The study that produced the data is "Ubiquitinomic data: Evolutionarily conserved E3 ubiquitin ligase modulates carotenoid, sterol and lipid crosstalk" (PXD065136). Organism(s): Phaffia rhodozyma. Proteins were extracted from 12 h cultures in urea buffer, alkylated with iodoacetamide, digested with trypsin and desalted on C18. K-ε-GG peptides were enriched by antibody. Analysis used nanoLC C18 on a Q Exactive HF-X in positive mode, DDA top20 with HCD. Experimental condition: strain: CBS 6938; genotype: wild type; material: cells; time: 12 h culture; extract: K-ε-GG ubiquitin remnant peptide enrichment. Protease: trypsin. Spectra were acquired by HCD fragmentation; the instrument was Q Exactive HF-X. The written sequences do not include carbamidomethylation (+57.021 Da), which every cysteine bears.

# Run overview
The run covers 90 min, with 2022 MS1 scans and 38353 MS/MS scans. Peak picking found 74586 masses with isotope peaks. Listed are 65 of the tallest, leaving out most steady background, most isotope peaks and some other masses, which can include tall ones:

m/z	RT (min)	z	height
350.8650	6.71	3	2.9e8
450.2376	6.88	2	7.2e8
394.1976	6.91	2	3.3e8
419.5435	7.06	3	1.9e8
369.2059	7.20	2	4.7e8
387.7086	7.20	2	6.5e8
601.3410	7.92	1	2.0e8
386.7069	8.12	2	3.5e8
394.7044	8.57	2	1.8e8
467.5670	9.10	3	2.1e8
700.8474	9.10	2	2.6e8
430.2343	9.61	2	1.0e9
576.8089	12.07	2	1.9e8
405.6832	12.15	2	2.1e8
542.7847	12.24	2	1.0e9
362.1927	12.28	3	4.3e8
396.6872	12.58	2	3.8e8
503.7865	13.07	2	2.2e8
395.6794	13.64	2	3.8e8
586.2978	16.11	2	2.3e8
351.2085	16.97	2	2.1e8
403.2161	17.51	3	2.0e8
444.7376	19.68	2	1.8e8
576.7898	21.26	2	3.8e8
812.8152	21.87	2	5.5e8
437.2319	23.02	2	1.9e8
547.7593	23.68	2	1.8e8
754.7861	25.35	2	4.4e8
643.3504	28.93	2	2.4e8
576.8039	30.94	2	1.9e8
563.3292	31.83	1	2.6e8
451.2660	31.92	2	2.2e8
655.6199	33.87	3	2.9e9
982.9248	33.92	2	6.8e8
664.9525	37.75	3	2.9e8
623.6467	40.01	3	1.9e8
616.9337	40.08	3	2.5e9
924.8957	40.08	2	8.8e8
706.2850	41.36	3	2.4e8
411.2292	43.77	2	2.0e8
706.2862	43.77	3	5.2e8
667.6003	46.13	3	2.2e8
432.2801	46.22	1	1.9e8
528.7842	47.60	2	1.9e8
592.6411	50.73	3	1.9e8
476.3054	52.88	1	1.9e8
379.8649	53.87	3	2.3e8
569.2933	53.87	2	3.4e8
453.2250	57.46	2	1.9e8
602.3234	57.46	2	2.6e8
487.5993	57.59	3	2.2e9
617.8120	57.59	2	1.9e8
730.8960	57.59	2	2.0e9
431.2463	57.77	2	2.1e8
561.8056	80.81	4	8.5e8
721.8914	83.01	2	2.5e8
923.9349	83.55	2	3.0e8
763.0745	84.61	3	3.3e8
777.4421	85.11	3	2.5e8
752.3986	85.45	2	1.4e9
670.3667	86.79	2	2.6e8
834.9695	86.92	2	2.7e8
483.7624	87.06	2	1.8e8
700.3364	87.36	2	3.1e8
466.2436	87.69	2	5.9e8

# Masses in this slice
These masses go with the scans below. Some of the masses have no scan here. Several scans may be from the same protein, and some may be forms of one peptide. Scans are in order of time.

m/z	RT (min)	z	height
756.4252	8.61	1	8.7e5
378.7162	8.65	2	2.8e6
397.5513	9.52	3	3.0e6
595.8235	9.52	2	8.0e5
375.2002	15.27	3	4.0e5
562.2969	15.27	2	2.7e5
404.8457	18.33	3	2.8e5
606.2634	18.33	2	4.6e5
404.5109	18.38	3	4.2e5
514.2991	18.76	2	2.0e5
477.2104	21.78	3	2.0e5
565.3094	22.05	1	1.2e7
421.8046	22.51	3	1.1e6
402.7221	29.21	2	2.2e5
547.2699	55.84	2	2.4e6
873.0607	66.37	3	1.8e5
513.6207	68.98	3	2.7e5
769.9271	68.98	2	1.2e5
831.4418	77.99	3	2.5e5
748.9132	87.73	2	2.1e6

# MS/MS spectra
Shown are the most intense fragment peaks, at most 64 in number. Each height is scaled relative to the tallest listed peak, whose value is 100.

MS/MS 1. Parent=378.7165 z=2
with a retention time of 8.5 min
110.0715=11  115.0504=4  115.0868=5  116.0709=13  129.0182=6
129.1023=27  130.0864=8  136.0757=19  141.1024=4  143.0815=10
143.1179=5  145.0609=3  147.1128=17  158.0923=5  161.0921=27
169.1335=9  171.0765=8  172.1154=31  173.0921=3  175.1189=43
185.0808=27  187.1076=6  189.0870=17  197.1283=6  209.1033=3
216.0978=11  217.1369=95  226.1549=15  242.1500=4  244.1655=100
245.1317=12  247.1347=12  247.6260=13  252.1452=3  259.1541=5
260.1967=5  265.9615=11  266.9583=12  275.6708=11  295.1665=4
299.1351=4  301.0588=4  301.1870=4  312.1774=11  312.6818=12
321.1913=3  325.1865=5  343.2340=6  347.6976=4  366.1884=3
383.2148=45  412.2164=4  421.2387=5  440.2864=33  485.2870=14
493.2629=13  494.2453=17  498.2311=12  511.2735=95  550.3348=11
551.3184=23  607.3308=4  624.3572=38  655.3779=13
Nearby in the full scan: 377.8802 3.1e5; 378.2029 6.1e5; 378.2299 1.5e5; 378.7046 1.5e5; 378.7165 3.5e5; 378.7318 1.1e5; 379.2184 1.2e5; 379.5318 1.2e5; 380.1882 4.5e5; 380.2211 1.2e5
Identified fragments:
y1 147.1128
y2 244.1655
y3 343.2340
y4 440.2864
y6 655.3779
b2 189.0870
y1-H2O 129.1023
y1-NH3 130.0864
y2-H2O 226.1549
y5-NH3 551.3184
b2-H2O 171.0765
b3-H2O 299.1351
a2 161.0921
internal QPV 325.1865
internal SQPV 412.2164
Peptide call: TSQPVPK
Posterior probability: 0.99
Lower-ranked matches: none close
Protein: tRNA cytosine-5-methylases and related enzymes of the NOL1/NOP2/sun superfamily (A0A0F7SHP0, Phaffia rhodozyma)

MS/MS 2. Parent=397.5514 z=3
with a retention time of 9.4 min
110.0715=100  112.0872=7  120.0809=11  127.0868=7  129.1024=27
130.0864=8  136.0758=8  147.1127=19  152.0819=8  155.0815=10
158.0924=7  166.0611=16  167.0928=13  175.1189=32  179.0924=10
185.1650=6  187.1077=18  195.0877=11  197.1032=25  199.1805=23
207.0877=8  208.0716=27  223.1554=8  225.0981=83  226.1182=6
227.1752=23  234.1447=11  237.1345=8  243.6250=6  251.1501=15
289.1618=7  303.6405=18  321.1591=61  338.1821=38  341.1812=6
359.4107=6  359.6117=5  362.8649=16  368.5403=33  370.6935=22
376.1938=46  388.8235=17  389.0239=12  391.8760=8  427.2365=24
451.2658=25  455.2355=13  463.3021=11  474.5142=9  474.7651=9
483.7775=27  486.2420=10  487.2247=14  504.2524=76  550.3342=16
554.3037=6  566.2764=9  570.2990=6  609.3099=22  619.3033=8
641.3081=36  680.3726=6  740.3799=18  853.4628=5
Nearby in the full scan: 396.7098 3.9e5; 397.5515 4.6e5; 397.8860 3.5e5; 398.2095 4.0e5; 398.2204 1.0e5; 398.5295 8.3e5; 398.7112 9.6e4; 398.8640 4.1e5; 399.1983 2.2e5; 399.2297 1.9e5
Identified fragments:
y1 175.1189
y2 289.1618
y3 376.1938
y4 504.2524
y5 641.3081
y5(2+) 321.1591
y6 740.3799
y6(2+) 370.6935
y7 853.4628
y7(2+) 427.2365
y8(2+) 483.7775
y9(3+) 368.5403
b2 225.0981
b3 338.1821
b4 451.2658
b5 550.3342
y1-NH3 158.0924
y4-H2O 486.2420
y4-NH3 487.2247
y4-H2O(2+) 243.6250
b2-H2O 207.0877
a2 197.1032
p-NH3(3+) 391.8760
internal LL-CO 199.1805
internal HL-CO 223.1554
internal LL 227.1752
internal VH 237.1345
internal HL 251.1501
internal HLLV 463.3021
imm. H 110.0715
imm. R-NH3 112.0872
Peptide call: SHLLVHQSNR
Posterior probability: 0.99
Lower-ranked matches: none close
Protein: tRNA cytosine-5-methylases and related enzymes of the NOL1/NOP2/sun superfamily (A0A0F7SHP0, Phaffia rhodozyma)

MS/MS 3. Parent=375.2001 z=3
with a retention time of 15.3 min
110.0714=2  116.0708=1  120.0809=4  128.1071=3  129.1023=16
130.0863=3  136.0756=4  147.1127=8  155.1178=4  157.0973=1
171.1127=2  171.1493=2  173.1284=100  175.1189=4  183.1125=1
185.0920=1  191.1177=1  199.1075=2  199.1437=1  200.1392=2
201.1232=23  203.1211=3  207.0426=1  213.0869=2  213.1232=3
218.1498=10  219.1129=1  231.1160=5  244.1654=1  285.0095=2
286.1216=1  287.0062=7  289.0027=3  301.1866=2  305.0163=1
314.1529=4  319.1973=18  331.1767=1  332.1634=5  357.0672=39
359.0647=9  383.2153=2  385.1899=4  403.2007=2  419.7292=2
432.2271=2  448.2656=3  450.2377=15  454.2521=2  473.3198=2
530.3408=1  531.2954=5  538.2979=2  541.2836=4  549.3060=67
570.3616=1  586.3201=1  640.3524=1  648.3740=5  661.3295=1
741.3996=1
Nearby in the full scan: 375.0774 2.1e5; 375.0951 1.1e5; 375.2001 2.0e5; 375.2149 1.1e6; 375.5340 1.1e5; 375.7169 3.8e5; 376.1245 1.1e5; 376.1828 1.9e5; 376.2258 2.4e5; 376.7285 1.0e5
Identified fragments:
y1 175.1189
y3 383.2153
y4 454.2521
y5 541.2836
y6 640.3524
y7 741.3996
y8(2+) 419.7292
b2 199.1075
a2 171.1127
imm. H 110.0714
Peptide call: TPSPTVSAAHR
Posterior probability: 0.90
Lower-ranked matches: none close
Protein: Autophagy-related protein 4 (A0A0F7SE88, Phaffia rhodozyma)
Further peaks fit a co-eluting peptide: TVVMTAK (2+), giving y1 147.1127, b2 201.1232, y2 218.1498, y3 319.1973, y4 450.2377, y5 549.3060, y6 648.3740

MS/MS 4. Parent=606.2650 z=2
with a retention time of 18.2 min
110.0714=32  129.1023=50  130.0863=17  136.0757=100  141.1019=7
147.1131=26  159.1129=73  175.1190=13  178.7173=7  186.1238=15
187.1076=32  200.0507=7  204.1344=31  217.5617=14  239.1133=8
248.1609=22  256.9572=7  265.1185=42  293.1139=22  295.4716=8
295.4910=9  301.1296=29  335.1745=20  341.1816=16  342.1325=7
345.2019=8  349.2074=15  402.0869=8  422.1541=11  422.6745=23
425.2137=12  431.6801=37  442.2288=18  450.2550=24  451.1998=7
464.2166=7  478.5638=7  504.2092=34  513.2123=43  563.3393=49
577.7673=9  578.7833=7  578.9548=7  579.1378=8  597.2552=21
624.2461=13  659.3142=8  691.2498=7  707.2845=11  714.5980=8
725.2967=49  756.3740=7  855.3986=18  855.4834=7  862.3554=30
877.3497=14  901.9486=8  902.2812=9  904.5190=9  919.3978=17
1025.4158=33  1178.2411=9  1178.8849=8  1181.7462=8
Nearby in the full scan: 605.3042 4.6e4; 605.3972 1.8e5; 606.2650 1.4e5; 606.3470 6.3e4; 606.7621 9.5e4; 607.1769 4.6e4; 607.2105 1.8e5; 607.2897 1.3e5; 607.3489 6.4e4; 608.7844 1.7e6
Identified fragments:
y1 147.1131
y2 204.1344
y3 335.1745
y4 464.2166
y5 624.2461
y6 725.2967
y7 862.3554
y7(2+) 431.6801
y8 1025.4158
y8(2+) 513.2123
b2 187.1076
b7 877.3497
y1-H2O 129.1023
y1-NH3 130.0863
y2-H2O 186.1238
y6-H2O 707.2845
y7-H2O(2+) 422.6745
y8-H2O(2+) 504.2092
a2 159.1129
p-H2O(2+) 597.2552
internal HT 239.1133
internal YH 301.1296
imm. H 110.0714
imm. Y 136.0757
Peptide call: SVYHTCEMGK
Posterior probability: 0.99
Lower-ranked matches: none close
Protein: tRNA cytosine-5-methylases and related enzymes of the NOL1/NOP2/sun superfamily (A0A0F7SHP0, Phaffia rhodozyma)

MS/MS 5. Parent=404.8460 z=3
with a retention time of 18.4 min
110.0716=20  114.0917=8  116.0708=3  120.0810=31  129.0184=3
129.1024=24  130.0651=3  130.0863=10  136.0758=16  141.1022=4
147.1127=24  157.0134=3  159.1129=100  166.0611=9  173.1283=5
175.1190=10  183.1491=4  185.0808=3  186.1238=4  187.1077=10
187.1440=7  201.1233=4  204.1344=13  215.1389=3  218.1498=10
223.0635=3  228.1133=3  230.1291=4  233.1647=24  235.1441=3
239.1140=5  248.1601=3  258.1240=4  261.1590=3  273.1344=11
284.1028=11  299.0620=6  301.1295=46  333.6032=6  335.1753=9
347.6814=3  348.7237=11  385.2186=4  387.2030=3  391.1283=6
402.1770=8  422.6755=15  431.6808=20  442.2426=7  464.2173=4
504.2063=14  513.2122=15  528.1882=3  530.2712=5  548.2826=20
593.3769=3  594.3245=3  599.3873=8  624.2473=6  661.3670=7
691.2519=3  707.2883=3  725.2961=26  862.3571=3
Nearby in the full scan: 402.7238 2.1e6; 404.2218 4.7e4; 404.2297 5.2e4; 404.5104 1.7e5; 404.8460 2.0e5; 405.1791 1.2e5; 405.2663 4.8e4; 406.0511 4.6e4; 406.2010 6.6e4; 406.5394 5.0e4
Identified fragments:
y1 147.1127
y2 204.1344
y3 335.1753
y4 464.2173
y5 624.2473
y6 725.2961
y7 862.3571
y7(2+) 431.6808
y8(2+) 513.2122
b2 187.1077
y1-H2O 129.1024
y1-NH3 130.0863
y2-H2O 186.1238
y6-H2O 707.2883
y7-H2O(2+) 422.6755
y8-H2O(2+) 504.2063
a2 159.1129
internal HT 239.1140
internal YH-CO 273.1344
internal YH 301.1295
internal TCE 391.1283
internal YHT 402.1770
internal HTCE 528.1882
imm. H 110.0716
imm. Y 136.0758
Peptide call: SVYHTCEMGK selected as M+1
Posterior probability: 0.99
Lower-ranked matches: none close
Protein: tRNA cytosine-5-methylases and related enzymes of the NOL1/NOP2/sun superfamily (A0A0F7SHP0, Phaffia rhodozyma)

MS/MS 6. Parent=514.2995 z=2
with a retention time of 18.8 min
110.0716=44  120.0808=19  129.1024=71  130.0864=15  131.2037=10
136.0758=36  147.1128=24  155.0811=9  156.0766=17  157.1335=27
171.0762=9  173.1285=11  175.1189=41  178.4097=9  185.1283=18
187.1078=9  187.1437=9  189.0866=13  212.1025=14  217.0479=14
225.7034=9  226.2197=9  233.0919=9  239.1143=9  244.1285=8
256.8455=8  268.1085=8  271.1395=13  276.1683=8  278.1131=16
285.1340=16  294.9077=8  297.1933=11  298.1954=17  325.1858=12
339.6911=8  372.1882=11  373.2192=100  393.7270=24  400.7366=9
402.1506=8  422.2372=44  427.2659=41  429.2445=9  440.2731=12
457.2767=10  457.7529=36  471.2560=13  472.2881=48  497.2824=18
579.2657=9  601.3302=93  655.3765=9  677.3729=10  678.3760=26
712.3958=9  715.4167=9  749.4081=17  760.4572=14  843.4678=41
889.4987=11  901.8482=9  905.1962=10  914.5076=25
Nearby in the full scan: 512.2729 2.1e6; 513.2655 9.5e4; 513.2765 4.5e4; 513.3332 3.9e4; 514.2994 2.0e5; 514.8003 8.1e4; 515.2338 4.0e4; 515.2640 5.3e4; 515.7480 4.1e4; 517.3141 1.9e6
Identified fragments:
y1 175.1189
y2 276.1683
y3 373.2192
y4 472.2881
y5 601.3302
y6 843.4678
y6(2+) 422.2372
y7 914.5076
y7(2+) 457.7529
b2 185.1283
b3 427.2659
b5 655.3765
a2 157.1335
internal K(gg)E 372.1882
internal K(gg)EV 471.2560
Peptide call: LAK(gg)EVPTR
Posterior probability: 0.99
Lower-ranked matches: none close
Protein: Phosphatidylinositol 4-kinase (A0A0F7SI89, Phaffia rhodozyma)

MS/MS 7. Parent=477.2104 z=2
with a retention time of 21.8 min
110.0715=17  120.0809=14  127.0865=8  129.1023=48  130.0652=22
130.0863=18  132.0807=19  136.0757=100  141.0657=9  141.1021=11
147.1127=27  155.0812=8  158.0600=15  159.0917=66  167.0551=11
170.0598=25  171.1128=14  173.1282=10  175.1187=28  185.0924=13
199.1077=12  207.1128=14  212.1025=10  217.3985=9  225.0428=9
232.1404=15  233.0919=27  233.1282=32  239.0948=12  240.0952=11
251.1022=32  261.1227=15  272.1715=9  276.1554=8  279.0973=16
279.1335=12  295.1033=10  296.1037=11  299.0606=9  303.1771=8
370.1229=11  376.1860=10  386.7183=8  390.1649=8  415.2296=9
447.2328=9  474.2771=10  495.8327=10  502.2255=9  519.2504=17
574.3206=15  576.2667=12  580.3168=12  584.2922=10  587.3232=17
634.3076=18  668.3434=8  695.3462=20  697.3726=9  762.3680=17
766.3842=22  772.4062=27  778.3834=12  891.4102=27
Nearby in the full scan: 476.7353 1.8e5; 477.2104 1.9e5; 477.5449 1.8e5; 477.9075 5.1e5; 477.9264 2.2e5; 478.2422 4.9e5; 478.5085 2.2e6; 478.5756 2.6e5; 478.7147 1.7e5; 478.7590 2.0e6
Identified fragments: none
Peptide call: no reliable match

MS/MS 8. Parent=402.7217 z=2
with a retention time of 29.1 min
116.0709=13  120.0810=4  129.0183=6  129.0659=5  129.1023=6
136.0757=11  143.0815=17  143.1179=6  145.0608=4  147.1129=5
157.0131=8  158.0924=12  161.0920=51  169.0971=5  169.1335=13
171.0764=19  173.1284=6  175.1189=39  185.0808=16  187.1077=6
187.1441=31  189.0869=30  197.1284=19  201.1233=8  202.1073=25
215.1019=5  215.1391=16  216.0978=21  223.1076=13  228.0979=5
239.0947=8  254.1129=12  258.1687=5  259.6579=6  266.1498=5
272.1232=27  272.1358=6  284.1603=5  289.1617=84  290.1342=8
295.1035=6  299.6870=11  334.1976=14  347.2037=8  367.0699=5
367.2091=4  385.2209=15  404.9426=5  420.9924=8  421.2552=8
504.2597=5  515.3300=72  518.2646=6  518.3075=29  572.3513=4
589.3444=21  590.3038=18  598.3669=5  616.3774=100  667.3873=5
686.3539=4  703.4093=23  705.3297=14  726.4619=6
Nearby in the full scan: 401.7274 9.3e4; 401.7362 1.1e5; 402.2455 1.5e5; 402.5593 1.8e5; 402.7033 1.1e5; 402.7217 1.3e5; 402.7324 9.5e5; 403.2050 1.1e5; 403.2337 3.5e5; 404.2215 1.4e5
Identified fragments:
y1 175.1189
y3 421.2552
y4 518.3075
y4(2+) 259.6579
y5 589.3444
b2 216.0978
y1-NH3 158.0924
imm. F 120.0810
Peptide call: TNAPVFR
Posterior probability: 0.60
Lower-ranked matches: none close
Protein: Conserved WD40 repeat-containing protein (A0A0F7SJQ2, Phaffia rhodozyma), if the peptide is right

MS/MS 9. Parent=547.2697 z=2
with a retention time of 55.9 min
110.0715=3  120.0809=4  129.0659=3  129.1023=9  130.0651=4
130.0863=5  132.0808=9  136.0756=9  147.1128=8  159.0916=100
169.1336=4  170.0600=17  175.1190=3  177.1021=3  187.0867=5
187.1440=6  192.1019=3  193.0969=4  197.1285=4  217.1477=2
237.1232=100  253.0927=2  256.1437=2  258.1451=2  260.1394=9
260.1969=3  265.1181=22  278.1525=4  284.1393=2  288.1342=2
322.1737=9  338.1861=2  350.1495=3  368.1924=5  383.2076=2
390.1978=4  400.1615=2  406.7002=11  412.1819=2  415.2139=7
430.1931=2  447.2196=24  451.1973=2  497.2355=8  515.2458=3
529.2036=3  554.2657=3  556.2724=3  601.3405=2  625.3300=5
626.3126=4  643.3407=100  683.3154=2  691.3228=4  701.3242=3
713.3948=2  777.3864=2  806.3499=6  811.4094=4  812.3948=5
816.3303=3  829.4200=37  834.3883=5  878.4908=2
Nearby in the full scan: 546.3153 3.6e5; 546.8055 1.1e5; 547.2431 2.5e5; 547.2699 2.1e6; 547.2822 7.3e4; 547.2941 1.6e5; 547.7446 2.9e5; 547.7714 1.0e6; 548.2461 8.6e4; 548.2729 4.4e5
Identified fragments:
y1 147.1128
y3 390.1978
y4 447.2196
y6 643.3407
y6(2+) 322.1737
y7 829.4200
y7(2+) 415.2139
b2 265.1181
b3 451.1973
y1-H2O 129.1023
y1-NH3 130.0863
y2-H2O 258.1451
y4-NH3 430.1931
y6-H2O 625.3300
y6-NH3 626.3126
y7-H2O 811.4094
y7-NH3 812.3948
y7-NH3(2+) 406.7002
a2 237.1232
internal PV-CO 169.1336
internal PV 197.1285
internal WP-CO 256.1437
internal WP 284.1393
internal YW 350.1495
internal PVGN 368.1924
internal WPV 383.2076
internal PVGNE 497.2355
imm. Y 136.0756
imm. W 159.0916
Peptide call: TYWPVGNEK
Posterior probability: 0.98
Lower-ranked matches: none close
Protein: tRNA cytosine-5-methylases and related enzymes of the NOL1/NOP2/sun superfamily (A0A0F7SHP0, Phaffia rhodozyma)
Further peaks fit a co-eluting peptide: TWDHFEMK (2+), giving y2 278.1525, b2 288.1342, y4 554.2657, y5 691.3228, y6 806.3499, b6 816.3303

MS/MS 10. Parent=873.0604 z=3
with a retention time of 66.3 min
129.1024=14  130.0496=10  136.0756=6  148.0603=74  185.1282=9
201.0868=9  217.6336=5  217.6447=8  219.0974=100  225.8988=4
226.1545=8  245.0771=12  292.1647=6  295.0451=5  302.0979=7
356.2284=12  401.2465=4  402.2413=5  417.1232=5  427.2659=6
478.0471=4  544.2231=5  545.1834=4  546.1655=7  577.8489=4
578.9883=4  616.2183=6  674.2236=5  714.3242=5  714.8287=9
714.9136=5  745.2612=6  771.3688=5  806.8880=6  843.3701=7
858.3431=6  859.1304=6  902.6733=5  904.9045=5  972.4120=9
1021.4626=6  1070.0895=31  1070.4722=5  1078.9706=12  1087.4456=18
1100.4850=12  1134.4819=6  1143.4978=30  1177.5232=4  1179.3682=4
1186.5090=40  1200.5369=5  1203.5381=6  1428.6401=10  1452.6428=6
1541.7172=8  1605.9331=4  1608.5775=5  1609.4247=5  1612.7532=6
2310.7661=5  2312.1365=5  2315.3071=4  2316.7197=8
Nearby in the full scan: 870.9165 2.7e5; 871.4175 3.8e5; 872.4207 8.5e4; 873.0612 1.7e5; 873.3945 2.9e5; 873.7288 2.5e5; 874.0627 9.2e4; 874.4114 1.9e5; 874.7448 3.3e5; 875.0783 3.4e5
Identified fragments:
y1 148.0603
y2 219.0974
b2 226.1545
b6 714.3242
b7 843.3701
b8 972.4120
b9 1087.4456
b9(2+) 544.2231
b10 1186.5090
b11 1428.6401
b11(2+) 714.8287
b12 1541.7172
b12(2+) 771.3688
b13 1612.7532
b13(2+) 806.8880
b17(2+) 1021.4626
b18(2+) 1078.9706
b19(2+) 1143.4978
y1-H2O 130.0496
y2-H2O 201.0868
b18-NH3(2+) 1070.4722
b19-H2O(2+) 1134.4819
internal IA 185.1282
internal ED 245.0771
internal DGE 302.0979
internal K(gg)I 356.2284
internal DGED 417.1232
internal K(gg)IA 427.2659
Peptide call: KPTEEEEEDVK(gg)IAQDGEDEIAE
Posterior probability: 0.99
Lower-ranked matches: none close
Protein: Autophagy-related protein 4 (A0A0F7SE88, Phaffia rhodozyma)

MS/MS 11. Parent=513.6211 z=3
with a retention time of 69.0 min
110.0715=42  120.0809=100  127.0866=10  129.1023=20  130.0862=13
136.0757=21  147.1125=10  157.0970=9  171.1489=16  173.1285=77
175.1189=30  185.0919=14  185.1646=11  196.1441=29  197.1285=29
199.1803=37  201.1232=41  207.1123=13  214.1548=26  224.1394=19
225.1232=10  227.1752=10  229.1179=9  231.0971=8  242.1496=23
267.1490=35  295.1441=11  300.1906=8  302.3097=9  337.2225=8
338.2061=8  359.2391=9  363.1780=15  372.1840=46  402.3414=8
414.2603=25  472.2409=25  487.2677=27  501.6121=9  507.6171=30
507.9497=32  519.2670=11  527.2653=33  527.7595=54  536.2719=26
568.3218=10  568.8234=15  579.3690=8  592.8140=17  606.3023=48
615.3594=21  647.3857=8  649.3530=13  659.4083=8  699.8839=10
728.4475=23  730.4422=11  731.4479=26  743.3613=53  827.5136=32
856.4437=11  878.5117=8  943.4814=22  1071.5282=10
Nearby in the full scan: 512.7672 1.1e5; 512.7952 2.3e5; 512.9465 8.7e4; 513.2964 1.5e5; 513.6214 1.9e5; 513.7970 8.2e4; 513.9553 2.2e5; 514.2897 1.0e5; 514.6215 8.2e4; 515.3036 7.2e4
Identified fragments:
y1 175.1189
y3 359.2391
y4 519.2670
y5 606.3023
y6 743.3613
y6(2+) 372.1840
y7 856.4437
y8 943.4814
y8(2+) 472.2409
y9 1071.5282
y9(2+) 536.2719
y10(2+) 592.8140
y11(2+) 649.3530
b2 242.1496
y5-NH3(2+) 295.1441
y6-H2O(2+) 363.1780
y9-H2O(2+) 527.2653
y9-NH3(2+) 527.7595
b2-H2O 224.1394
b2-NH3 225.1232
b3-H2O 337.2225
b3-NH3 338.2061
a2 214.1548
p-H2O(3+) 507.6171
p-NH3(3+) 507.9497
internal SI-CO 173.1285
internal LL-CO 199.1803
internal SI 201.1232
internal LL 227.1752
imm. H 110.0715
Peptide call: QLLIQSIHSCAIR
Posterior probability: 0.99
Lower-ranked matches: none close
Protein: Coatomer subunit beta (A0A0F7SNR9, Phaffia rhodozyma)

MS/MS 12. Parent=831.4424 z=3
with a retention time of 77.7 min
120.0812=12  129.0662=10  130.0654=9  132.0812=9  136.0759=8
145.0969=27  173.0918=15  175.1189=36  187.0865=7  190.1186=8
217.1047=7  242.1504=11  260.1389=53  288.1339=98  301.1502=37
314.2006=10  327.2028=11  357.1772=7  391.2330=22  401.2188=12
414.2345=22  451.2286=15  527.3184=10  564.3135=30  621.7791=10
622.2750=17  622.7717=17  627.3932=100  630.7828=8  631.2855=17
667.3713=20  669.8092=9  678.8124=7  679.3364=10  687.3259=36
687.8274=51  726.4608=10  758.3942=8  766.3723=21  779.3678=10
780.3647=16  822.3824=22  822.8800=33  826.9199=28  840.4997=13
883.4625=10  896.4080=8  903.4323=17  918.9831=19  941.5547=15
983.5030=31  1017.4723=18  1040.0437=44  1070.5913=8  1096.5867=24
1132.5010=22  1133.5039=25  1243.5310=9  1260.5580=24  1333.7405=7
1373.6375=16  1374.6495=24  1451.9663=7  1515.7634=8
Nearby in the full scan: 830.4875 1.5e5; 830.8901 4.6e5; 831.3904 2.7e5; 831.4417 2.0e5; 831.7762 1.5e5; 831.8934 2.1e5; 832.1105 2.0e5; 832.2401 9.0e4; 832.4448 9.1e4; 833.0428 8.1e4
Identified fragments:
y1 175.1189
y5 627.3932
y5(2+) 314.2006
y6 726.4608
y7 840.4997
y8 941.5547
y9 1070.5913
y14 1515.7634
y14(2+) 758.3942
y16(2+) 883.4625
y17(2+) 918.9831
y18(2+) 983.5030
y19(2+) 1040.0437
y20(2+) 1096.5867
b2 173.0918
b3 301.1502
b4 414.2345
b5 527.3184
a2 145.0969
Peptide call: TAQLLEALHASTADETNVPINKR
Posterior probability: 0.99
Lower-ranked matches: none close
Protein: tRNA cytosine-5-methylases and related enzymes of the NOL1/NOP2/sun superfamily (A0A0F7SHP0, Phaffia rhodozyma)
Further peaks fit a co-eluting peptide: TWLQDNHSDLFER (2+), giving b2 288.1339, b3 401.2188, y3 451.2286, y4 564.3135, y5 679.3364, y6 766.3723, y7 903.4323, y8 1017.4723, y9 1132.5010, y10 1260.5580, y11 1373.6375

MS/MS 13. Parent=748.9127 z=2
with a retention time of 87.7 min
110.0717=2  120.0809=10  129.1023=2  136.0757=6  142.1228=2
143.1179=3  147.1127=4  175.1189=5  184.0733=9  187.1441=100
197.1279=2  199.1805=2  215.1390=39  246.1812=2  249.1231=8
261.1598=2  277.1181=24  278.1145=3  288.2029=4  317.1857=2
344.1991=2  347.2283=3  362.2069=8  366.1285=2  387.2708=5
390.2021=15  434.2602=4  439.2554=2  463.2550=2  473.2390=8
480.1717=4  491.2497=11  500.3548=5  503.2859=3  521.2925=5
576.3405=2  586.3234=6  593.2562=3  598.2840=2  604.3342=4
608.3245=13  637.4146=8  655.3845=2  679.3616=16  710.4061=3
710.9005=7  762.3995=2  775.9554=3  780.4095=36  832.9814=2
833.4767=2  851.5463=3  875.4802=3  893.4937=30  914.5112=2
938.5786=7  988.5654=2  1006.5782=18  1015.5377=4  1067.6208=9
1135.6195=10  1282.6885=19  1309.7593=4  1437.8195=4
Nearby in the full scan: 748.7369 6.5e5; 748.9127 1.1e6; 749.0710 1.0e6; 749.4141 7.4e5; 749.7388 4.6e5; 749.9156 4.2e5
Identified fragments:
y1 147.1127
y2 246.1812
y3 347.2283
y4 434.2602
y5 521.2925
y6 608.3245
y7 679.3616
y8 780.4095
y9 893.4937
y10 1006.5782
y11 1135.6195
y12 1282.6885
b2 215.1390
b3 362.2069
b4 491.2497
b5 604.3342
y1-H2O 129.1023
y5-H2O 503.2859
y8-H2O 762.3995
y9-H2O 875.4802
y10-H2O 988.5654
b2-H2O 197.1279
b3-H2O 344.1991
b4-H2O 473.2390
b5-H2O 586.3234
a2 187.1441
a4 463.2550
a5 576.3405
internal FE-CO 249.1231
internal IF 261.1598
internal FE 277.1181
internal IFE 390.2021
imm. F 120.0809
Peptide call: TIFELLTASSSTVK
Posterior probability: 0.99
Lower-ranked matches: none close
Protein: Coatomer subunit beta (A0A0F7SNR9, Phaffia rhodozyma)

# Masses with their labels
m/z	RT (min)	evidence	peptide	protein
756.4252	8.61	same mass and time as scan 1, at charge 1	TSQPVPK	tRNA cytosine-5-methylases and related enzymes of the NOL1/NOP2/sun superfamily (A0A0F7SHP0)
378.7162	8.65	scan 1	TSQPVPK	tRNA cytosine-5-methylases and related enzymes of the NOL1/NOP2/sun superfamily (A0A0F7SHP0)
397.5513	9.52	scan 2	SHLLVHQSNR	tRNA cytosine-5-methylases and related enzymes of the NOL1/NOP2/sun superfamily (A0A0F7SHP0)
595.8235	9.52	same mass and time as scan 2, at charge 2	SHLLVHQSNR	tRNA cytosine-5-methylases and related enzymes of the NOL1/NOP2/sun superfamily (A0A0F7SHP0)
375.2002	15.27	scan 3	TPSPTVSAAHR	Autophagy-related protein 4 (A0A0F7SE88)
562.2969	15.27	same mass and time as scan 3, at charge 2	TPSPTVSAAHR	Autophagy-related protein 4 (A0A0F7SE88)
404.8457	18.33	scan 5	SVYHTCEMGK selected as M+1	tRNA cytosine-5-methylases and related enzymes of the NOL1/NOP2/sun superfamily (A0A0F7SHP0)
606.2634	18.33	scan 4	SVYHTCEMGK	tRNA cytosine-5-methylases and related enzymes of the NOL1/NOP2/sun superfamily (A0A0F7SHP0)
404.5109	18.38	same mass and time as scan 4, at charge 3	SVYHTCEMGK	tRNA cytosine-5-methylases and related enzymes of the NOL1/NOP2/sun superfamily (A0A0F7SHP0)
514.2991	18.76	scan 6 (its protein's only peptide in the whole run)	LAK(gg)EVPTR	Phosphatidylinositol 4-kinase (A0A0F7SI89) (rests on one peptide)
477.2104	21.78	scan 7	unknown	-
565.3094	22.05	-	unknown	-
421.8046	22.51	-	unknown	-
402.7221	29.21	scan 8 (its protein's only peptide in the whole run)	TNAPVFR (uncertain)	Conserved WD40 repeat-containing protein (A0A0F7SJQ2), if the peptide is right (rests on one peptide)
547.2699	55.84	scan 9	TYWPVGNEK	tRNA cytosine-5-methylases and related enzymes of the NOL1/NOP2/sun superfamily (A0A0F7SHP0)
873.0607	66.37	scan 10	KPTEEEEEDVK(gg)IAQDGEDEIAE	Autophagy-related protein 4 (A0A0F7SE88)
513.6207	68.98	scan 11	QLLIQSIHSCAIR	Coatomer subunit beta (A0A0F7SNR9)
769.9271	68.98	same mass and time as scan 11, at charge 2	QLLIQSIHSCAIR	Coatomer subunit beta (A0A0F7SNR9)
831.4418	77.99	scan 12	TAQLLEALHASTADETNVPINKR	tRNA cytosine-5-methylases and related enzymes of the NOL1/NOP2/sun superfamily (A0A0F7SHP0)
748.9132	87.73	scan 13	TIFELLTASSSTVK	Coatomer subunit beta (A0A0F7SNR9)

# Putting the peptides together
- Scans 1, 2, 4, 5, 9 and 12: 5 peptides of tRNA cytosine-5-methylases and related enzymes of the NOL1/NOP2/sun superfamily (A0A0F7SHP0, Phaffia rhodozyma). These scans cover residues 195-217, 230-239, 411-419, 528-534 and 608-617 of its 807 residues.
- Scans 3 and 10: 2 peptides of Autophagy-related protein 4 (A0A0F7SE88, Phaffia rhodozyma). These scans cover residues 386-396 and 1047-1068 of its 1306 residues.
- Scans 11 and 13: 2 peptides of Coatomer subunit beta (A0A0F7SNR9, Phaffia rhodozyma). These scans cover residues 248-261 and 383-395 of its 957 residues.